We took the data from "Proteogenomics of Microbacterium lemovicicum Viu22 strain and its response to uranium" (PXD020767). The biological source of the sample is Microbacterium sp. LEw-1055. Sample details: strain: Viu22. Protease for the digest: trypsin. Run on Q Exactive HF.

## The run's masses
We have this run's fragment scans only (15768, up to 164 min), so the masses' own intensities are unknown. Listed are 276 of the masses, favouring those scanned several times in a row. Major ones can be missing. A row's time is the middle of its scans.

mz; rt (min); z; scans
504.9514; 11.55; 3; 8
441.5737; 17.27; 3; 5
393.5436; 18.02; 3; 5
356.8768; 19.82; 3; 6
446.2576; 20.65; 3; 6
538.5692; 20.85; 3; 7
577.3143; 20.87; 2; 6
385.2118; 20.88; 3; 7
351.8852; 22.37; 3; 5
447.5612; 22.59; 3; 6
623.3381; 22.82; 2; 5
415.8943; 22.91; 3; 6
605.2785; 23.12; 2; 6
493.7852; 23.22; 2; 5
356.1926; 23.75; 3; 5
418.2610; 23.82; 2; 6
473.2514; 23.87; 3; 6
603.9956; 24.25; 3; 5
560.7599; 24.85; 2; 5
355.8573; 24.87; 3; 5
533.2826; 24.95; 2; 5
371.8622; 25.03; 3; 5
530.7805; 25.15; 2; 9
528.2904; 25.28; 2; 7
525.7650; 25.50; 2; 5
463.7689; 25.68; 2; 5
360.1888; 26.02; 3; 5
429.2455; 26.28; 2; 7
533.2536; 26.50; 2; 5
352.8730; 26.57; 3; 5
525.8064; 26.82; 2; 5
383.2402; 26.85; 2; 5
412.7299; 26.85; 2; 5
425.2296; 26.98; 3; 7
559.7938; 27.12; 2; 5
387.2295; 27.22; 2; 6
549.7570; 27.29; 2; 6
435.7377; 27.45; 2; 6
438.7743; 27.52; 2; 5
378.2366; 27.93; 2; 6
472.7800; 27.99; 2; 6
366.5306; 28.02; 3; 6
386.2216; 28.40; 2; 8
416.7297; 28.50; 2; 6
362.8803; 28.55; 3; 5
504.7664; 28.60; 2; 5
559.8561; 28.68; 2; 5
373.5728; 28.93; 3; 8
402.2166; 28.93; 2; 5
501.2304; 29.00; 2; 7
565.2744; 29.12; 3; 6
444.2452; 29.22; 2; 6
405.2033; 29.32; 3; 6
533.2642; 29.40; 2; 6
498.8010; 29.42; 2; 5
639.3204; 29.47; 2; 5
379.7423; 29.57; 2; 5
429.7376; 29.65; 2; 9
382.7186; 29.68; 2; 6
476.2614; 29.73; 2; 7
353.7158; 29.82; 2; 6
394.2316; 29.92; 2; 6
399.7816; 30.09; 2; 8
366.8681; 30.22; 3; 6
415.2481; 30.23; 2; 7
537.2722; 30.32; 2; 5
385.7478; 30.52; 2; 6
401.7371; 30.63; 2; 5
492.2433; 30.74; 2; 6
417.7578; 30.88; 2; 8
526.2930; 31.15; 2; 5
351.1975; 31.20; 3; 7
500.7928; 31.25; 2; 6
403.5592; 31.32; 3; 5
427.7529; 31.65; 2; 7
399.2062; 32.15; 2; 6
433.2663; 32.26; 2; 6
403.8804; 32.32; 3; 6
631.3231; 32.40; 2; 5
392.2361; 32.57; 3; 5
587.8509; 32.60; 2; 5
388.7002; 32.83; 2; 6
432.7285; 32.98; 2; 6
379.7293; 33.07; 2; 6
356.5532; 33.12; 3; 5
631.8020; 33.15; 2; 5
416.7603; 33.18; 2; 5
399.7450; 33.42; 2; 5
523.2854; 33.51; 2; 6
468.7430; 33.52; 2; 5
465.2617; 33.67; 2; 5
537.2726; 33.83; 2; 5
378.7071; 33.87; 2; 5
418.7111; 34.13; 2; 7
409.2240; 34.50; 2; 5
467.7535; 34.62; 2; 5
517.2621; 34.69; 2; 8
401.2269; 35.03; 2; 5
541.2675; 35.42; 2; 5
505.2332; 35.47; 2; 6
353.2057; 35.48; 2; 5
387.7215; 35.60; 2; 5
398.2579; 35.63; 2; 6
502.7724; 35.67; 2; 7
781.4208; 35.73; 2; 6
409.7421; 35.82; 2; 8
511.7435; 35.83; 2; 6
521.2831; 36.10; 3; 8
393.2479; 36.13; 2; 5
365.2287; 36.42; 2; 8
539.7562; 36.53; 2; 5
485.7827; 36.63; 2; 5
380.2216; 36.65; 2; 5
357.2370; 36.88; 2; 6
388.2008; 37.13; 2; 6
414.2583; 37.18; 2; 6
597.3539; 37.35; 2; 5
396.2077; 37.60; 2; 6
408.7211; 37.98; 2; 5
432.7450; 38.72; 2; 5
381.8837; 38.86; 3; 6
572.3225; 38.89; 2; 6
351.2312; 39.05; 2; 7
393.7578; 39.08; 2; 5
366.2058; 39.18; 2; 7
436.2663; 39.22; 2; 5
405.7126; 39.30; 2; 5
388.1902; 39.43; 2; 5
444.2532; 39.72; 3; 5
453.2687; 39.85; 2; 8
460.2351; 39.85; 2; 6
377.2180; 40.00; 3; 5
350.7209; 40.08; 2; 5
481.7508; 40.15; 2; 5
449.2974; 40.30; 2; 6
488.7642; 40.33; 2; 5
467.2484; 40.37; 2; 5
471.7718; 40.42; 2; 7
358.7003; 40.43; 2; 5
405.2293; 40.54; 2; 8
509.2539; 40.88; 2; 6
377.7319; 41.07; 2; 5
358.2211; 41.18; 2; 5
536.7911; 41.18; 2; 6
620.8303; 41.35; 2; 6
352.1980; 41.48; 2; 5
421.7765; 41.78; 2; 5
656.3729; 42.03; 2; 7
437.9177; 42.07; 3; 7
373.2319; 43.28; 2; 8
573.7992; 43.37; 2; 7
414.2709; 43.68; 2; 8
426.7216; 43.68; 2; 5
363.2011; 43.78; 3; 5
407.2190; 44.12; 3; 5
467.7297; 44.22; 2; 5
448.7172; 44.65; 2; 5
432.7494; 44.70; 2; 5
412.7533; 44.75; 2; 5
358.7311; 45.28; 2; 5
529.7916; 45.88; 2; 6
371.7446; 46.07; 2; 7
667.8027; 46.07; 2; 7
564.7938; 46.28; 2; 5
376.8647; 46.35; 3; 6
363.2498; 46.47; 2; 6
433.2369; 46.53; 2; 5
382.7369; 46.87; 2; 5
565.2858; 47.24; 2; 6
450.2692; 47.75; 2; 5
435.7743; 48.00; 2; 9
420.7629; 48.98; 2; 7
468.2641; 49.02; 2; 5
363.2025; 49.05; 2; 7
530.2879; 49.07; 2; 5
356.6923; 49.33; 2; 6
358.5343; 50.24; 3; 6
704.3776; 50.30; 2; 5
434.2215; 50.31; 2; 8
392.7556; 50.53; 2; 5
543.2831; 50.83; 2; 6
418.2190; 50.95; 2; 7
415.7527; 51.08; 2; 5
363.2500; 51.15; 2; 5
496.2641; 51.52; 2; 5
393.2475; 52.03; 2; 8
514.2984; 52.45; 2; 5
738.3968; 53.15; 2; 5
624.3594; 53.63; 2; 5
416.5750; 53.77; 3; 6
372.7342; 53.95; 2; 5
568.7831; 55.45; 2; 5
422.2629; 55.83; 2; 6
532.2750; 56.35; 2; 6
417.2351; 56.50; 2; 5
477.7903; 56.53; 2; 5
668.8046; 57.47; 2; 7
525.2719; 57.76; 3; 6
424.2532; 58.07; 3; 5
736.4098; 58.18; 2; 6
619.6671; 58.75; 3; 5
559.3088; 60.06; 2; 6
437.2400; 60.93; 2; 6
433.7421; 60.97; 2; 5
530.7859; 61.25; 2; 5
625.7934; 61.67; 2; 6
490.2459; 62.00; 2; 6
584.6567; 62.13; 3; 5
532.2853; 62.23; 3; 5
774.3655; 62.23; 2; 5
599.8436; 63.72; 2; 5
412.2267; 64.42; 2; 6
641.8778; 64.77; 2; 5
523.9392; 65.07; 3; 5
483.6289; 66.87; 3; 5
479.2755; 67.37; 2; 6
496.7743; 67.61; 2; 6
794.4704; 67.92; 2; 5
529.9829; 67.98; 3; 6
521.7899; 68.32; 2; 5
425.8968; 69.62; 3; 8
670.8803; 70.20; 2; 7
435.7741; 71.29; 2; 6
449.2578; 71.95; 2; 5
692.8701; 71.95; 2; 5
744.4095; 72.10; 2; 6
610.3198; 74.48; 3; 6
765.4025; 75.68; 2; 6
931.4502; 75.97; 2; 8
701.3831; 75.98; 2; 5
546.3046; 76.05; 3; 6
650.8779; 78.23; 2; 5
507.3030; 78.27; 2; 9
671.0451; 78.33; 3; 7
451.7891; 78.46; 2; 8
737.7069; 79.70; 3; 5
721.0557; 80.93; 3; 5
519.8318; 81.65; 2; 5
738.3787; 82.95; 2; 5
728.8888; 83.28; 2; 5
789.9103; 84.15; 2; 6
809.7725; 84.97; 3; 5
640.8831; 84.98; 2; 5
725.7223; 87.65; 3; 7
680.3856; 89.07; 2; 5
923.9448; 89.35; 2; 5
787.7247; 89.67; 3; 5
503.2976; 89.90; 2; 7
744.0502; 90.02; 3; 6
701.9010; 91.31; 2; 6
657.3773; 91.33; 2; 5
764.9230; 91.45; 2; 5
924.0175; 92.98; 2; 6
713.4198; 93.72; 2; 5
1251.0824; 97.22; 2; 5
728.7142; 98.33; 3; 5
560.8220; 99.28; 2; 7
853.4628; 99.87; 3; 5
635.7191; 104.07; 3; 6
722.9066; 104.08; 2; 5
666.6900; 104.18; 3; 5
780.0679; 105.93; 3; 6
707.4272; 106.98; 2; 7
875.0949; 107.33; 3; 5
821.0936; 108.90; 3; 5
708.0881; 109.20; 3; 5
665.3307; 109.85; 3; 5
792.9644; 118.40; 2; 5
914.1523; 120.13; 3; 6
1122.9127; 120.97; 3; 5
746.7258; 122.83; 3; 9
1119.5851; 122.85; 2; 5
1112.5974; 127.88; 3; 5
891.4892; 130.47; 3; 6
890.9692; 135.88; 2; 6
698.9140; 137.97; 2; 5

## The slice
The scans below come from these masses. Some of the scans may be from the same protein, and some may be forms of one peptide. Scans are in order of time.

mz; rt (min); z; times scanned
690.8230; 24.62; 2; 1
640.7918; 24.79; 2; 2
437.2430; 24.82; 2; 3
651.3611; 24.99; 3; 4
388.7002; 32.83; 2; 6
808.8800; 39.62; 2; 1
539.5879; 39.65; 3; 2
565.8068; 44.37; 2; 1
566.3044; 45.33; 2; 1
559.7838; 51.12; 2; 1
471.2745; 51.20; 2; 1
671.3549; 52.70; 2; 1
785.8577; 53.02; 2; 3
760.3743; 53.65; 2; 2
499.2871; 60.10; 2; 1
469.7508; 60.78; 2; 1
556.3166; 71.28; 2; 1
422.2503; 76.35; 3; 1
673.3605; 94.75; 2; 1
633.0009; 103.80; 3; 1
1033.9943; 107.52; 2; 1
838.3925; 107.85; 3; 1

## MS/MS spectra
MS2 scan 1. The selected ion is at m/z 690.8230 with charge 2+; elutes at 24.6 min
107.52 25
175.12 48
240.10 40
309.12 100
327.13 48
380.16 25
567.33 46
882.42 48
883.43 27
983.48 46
Likeliest peptide: [Gln->pyro-Glu]-QQSATDAETYKR
Posterior probability: 0.99
Annotation: 175.12 -> y1, 567.33 -> y4, 983.48 -> y8, 240.10 -> b2, 327.13 -> b3, 309.12 -> b3-H2O, 380.16 -> b4-H2O

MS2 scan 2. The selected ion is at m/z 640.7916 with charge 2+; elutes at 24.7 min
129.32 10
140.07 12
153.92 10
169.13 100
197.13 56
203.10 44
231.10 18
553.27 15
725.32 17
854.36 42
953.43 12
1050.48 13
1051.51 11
Likeliest peptide: TEPVEGDSYQR
Posterior probability: 0.99
Annotation: 553.27 -> y4, 725.32 -> y6, 854.36 -> y7, 953.43 -> y8, 1050.48 -> y9, 231.10 -> b2, 203.10 -> a2, 169.13 -> internal PV-CO, 197.13 -> internal PV

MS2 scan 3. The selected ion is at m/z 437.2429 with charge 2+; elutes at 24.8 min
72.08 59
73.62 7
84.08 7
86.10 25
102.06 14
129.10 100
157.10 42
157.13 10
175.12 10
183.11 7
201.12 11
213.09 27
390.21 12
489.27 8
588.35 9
Likeliest peptide: GVEVVTNR
Posterior probability: 0.99
Annotation: 175.12 -> y1, 390.21 -> y3, 489.27 -> y4, 588.35 -> y5, 157.10 -> b2, 129.10 -> a2, 183.11 -> internal VT-H2O, 201.12 -> internal VT, 72.08 -> imm V, 102.06 -> imm E

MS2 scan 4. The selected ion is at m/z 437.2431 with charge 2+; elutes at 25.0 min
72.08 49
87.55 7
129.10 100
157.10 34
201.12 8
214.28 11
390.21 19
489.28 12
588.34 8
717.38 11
Same precursor as scan 3 and at about the same time. Shared peaks include that scan's b2, y3, y4 and y5.
Likeliest peptide: GVEVVTNR
Posterior probability: 0.99
Annotation: 390.21 -> y3, 489.28 -> y4, 588.34 -> y5, 717.38 -> y6, 157.10 -> b2, 129.10 -> a2, 201.12 -> internal VT, 72.08 -> imm V

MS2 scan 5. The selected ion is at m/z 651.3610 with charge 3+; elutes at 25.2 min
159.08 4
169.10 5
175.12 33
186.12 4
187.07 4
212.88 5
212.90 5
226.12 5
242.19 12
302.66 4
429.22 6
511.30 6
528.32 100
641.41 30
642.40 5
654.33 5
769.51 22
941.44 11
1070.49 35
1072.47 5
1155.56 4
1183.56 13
Likeliest peptide: none found

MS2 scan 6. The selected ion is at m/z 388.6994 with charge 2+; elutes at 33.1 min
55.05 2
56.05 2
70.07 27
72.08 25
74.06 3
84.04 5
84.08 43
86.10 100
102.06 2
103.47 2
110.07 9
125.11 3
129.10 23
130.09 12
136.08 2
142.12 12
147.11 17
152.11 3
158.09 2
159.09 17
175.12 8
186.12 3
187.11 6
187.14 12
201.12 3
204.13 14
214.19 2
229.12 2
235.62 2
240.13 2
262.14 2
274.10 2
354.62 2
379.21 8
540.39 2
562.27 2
Likeliest peptide: unidentified

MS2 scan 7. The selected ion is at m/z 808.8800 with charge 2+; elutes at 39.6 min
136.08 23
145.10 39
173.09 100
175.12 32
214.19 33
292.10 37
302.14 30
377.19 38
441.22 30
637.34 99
Likeliest peptide: TAEYC[Carbamidomethyl]NQLPVHER
Posterior probability: 0.90
Annotation: 175.12 -> y1, 441.22 -> y3, 637.34 -> y5, 173.09 -> b2, 302.14 -> b3, 145.10 -> a2, 136.08 -> imm Y

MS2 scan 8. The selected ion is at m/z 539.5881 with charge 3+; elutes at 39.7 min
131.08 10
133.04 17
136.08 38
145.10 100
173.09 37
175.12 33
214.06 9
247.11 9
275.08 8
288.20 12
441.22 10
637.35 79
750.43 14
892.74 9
The same neutral mass as scan 7, in a different charge state and at about the same time. Recurring here: scan 7's b2, y1, y3 and y5.
Likeliest peptide: TAEYC[Carbamidomethyl]NQLPVHER
Posterior probability: 0.90
Annotation: 175.12 -> y1, 441.22 -> y3, 637.35 -> y5, 750.43 -> y6, 173.09 -> b2, 145.10 -> a2, 275.08 -> internal C[Carbamidomethyl]N, 133.04 -> imm C(cam), 136.08 -> imm Y

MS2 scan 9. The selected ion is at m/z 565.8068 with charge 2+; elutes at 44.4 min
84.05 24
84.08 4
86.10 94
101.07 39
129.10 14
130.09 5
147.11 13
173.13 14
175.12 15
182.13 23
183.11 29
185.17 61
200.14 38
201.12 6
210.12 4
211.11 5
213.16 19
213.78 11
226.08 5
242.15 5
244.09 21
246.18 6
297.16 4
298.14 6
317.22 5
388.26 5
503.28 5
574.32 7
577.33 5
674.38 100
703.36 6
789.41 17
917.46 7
Likeliest peptide: QVSLEADAAVK
Posterior probability: 0.99
Annotation: 147.11 -> y1, 246.18 -> y2, 317.22 -> y3, 388.26 -> y4, 503.28 -> y5, 574.32 -> y6, 703.36 -> y7, 129.10 -> y1-H2O, 130.09 -> y1-NH3, 210.12 -> b2-H2O, 211.11 -> b2-NH3, 297.16 -> b3-H2O, 298.14 -> b3-NH3, 101.07 -> a1, 200.14 -> a2, 242.15 -> internal AAV, 84.05 -> imm E-H2O, 84.08 -> imm K-NH3, 86.10 -> imm L/I

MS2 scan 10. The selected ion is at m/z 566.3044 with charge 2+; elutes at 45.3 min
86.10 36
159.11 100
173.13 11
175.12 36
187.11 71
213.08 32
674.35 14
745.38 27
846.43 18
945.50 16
Likeliest peptide: SVVTAGELAER
Posterior probability: 0.99
Annotation: 175.12 -> y1, 674.35 -> y6, 745.38 -> y7, 846.43 -> y8, 945.50 -> y9, 187.11 -> b2, 159.11 -> a2, 86.10 -> imm L/I

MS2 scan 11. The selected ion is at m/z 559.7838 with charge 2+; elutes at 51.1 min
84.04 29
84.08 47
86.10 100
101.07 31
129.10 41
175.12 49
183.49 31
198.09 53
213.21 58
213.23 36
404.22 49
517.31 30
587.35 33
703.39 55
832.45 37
Likeliest peptide: GTGAEWIAGTR
Posterior probability: 0.90
Annotation: 175.12 -> y1, 404.22 -> y4, 517.31 -> y5, 703.39 -> y6, 198.09 -> b3-H2O, 84.04 -> imm E-H2O, 86.10 -> imm L/I

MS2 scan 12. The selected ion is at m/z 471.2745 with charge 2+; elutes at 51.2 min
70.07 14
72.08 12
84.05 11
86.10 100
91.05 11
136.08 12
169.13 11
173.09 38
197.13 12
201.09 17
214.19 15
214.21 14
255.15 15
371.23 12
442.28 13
Likeliest peptide: AEISVAVPR
Posterior probability: 0.30
Source protein: DUF4097 domain-containing protein (DC432_07230, A0A2T7WN53, Microbacterium testaceum), if the peptide is right
Annotation: 442.28 -> y4, 371.23 -> y7(2+), 201.09 -> b2, 255.15 -> y2-NH3, 173.09 -> a2, 169.13 -> internal VP-CO, 197.13 -> internal VP, 70.07 -> imm P, 72.08 -> imm V, 84.05 -> imm E-H2O, 86.10 -> imm L/I

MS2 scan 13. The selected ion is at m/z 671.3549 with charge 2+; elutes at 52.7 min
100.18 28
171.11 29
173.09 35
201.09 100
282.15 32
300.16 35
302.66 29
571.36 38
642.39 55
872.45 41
Likeliest peptide: EAVAVDDAPTVVR
Posterior probability: 0.90
Annotation: 571.36 -> y5, 642.39 -> y6, 872.45 -> y8, 201.09 -> b2, 300.16 -> b3, 282.15 -> b3-H2O, 173.09 -> a2, 171.11 -> internal AV

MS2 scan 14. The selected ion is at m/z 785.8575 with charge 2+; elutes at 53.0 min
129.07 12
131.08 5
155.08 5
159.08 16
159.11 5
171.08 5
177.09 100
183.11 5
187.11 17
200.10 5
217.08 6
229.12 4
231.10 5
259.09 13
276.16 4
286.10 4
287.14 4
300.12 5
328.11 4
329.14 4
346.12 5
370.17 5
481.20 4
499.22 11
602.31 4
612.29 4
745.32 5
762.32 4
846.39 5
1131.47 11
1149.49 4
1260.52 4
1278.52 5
Likeliest peptide: unidentified

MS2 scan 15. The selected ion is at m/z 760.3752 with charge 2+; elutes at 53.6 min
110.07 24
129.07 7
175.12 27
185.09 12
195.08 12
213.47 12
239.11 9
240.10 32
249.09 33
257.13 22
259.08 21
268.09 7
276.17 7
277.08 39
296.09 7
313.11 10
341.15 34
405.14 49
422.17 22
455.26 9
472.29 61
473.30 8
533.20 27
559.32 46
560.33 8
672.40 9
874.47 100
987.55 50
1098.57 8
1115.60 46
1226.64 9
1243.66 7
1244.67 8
Likeliest peptide: M[Oxidation]EQQIDSLSPVTR
Posterior probability: 0.99
Annotation: 175.12 -> y1, 276.17 -> y2, 472.29 -> y4, 559.32 -> y5, 672.40 -> y6, 874.47 -> y8, 987.55 -> y9, 1115.60 -> y10, 1243.66 -> y11, 277.08 -> b2, 405.14 -> b3, 533.20 -> b4, 455.26 -> y4-NH3, 1098.57 -> y10-NH3, 1226.64 -> y11-NH3, 259.08 -> b2-H2O, 341.15 -> b3-CH4SO, 249.09 -> a2, 185.09 -> internal SP, 257.13 -> internal QQ, 1244.67 -> y11 iso1

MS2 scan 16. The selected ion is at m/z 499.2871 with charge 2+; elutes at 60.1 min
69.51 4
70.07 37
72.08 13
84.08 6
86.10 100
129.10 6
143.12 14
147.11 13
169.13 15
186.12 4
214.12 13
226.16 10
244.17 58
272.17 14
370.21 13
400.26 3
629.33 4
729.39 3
Likeliest peptide: DGINVVGVPK
Posterior probability: 0.90
Annotation: 147.11 -> y1, 244.17 -> y2, 400.26 -> y4, 129.10 -> y1-H2O, 226.16 -> y2-H2O, 186.12 -> internal NV-CO, 214.12 -> internal NV, 370.21 -> internal NVVG, 70.07 -> imm P, 72.08 -> imm V, 84.08 -> imm K-NH3, 86.10 -> imm L/I

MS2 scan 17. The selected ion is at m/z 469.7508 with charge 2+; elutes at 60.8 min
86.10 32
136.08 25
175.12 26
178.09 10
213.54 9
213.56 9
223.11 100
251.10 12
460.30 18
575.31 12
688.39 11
Likeliest peptide: SYLDTLAR
Posterior probability: 0.99
Source protein: Transposase (RSA3_05665, A0A147F9Q7, Microbacterium testaceum)
Annotation: 175.12 -> y1, 460.30 -> y4, 575.31 -> y5, 688.39 -> y6, 251.10 -> b2, 223.11 -> a2, 86.10 -> imm L/I, 136.08 -> imm Y

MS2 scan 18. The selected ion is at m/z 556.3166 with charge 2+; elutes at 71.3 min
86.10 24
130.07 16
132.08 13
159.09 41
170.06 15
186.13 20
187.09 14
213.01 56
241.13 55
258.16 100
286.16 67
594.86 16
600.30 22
Likeliest peptide: WVILGPNGAGK
Posterior probability: 0.60
Source protein: ABC transporter ATP-binding protein (NMQ05_08180, A0ACD4BAW6, Microbacterium maritypicum), if the peptide is right
Annotation: 600.30 -> y7, 286.16 -> b2, 258.16 -> a2, 86.10 -> imm L/I, 159.09 -> imm W

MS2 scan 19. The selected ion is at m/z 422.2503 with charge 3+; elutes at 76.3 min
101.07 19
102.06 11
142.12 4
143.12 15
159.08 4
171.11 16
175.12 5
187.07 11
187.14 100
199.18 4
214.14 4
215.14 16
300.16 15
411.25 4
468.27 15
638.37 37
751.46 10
Likeliest peptide: TLLGEIGLGHVR
Posterior probability: 0.99
Annotation: 175.12 -> y1, 411.25 -> y3, 468.27 -> y4, 638.37 -> y6, 751.46 -> y7, 215.14 -> b2, 187.14 -> a2, 143.12 -> internal LG-CO, 159.08 -> internal GE-CO, 171.11 -> internal LG, 187.07 -> internal GE, 300.16 -> internal LGE, 102.06 -> imm E

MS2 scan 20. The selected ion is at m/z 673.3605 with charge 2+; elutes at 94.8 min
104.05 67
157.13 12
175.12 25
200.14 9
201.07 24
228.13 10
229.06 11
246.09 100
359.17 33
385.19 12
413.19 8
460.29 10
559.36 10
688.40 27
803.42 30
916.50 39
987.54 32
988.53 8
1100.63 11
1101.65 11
Likeliest peptide: MNLALDEVLTAR
Posterior probability: 0.99
Source protein: Lipoate--protein ligase (NS220_10610, A0A147EWB4, Microbacterium testaceum)
Annotation: 175.12 -> y1, 460.29 -> y4, 559.36 -> y5, 688.40 -> y6, 803.42 -> y7, 916.50 -> y8, 987.54 -> y9, 1100.63 -> y10, 246.09 -> b2, 359.17 -> b3, 229.06 -> b2-NH3, 200.14 -> internal NL-CO, 228.13 -> internal NL, 104.05 -> imm M

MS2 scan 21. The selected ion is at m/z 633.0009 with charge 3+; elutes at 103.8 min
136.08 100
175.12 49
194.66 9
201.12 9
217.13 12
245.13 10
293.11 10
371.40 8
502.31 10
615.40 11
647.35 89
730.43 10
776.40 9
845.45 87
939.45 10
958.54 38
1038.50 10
Likeliest peptide: RFVVIDDLYEPFVER
Posterior probability: 0.99
Annotation: 175.12 -> y1, 647.35 -> y5, 776.40 -> y6, 939.45 -> y7, 502.31 -> b4, 615.40 -> b5, 730.43 -> b6, 845.45 -> b7, 958.54 -> b8, 217.13 -> internal PF-CO, 245.13 -> internal PF, 293.11 -> internal YE, 136.08 -> imm Y

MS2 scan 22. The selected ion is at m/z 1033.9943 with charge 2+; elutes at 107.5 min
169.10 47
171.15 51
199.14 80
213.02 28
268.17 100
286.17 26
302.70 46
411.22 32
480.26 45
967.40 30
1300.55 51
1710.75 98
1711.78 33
Likeliest peptide: VVSAPALEWFDEQDAAYR
Posterior probability: 0.90
Annotation: 480.26 -> y4, 967.40 -> y8, 1300.55 -> y10, 1710.75 -> y14, 199.14 -> b2, 286.17 -> b3, 268.17 -> b3-H2O, 1711.78 -> b16-H2O, 171.15 -> a2, 169.10 -> internal AP, 411.22 -> internal PALE

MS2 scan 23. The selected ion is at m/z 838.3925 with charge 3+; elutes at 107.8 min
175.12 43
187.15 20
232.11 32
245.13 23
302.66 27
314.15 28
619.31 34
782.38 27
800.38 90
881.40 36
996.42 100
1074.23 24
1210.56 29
Likeliest peptide: RQDEIGTPFC[Carbamidomethyl]VTIDFDSLEDR
Posterior probability: 0.90
Annotation: 175.12 -> y1, 619.31 -> y5, 881.40 -> y7, 996.42 -> y8, 1210.56 -> y10, 800.38 -> b7, 782.38 -> b7-H2O, 245.13 -> internal PF

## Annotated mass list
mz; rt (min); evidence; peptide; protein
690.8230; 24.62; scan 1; [Gln->pyro-Glu]-QQSATDAETYKR; -
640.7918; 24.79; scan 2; TEPVEGDSYQR; -
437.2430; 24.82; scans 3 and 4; GVEVVTNR; -
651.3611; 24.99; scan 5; unknown; -
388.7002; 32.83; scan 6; unknown; -
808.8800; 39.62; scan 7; TAEYC[Carbamidomethyl]NQLPVHER; -
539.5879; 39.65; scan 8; TAEYC[Carbamidomethyl]NQLPVHER; -
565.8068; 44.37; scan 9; QVSLEADAAVK; -
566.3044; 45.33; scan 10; SVVTAGELAER; -
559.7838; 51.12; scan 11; GTGAEWIAGTR; -
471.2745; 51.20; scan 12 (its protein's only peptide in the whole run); AEISVAVPR (only a guess); DUF4097 domain-containing protein (A0A2T7WN53), if the peptide is right (rests on one peptide)
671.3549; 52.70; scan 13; EAVAVDDAPTVVR; -
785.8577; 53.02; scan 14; unknown; -
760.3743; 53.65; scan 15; M[Oxidation]EQQIDSLSPVTR; -
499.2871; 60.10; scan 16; DGINVVGVPK; -
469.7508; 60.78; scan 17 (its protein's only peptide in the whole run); SYLDTLAR; Transposase (A0A147F9Q7) (rests on one peptide)
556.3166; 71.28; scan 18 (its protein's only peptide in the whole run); WVILGPNGAGK (uncertain); ABC transporter ATP-binding protein (A0ACD4BAW6), if the peptide is right (rests on one peptide)
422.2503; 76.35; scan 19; TLLGEIGLGHVR; -
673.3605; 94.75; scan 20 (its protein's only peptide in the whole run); MNLALDEVLTAR; Lipoate--protein ligase (A0A147EWB4) (rests on one peptide)
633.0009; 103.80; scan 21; RFVVIDDLYEPFVER; -
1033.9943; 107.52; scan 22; VVSAPALEWFDEQDAAYR; -
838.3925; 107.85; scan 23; RQDEIGTPFC[Carbamidomethyl]VTIDFDSLEDR; -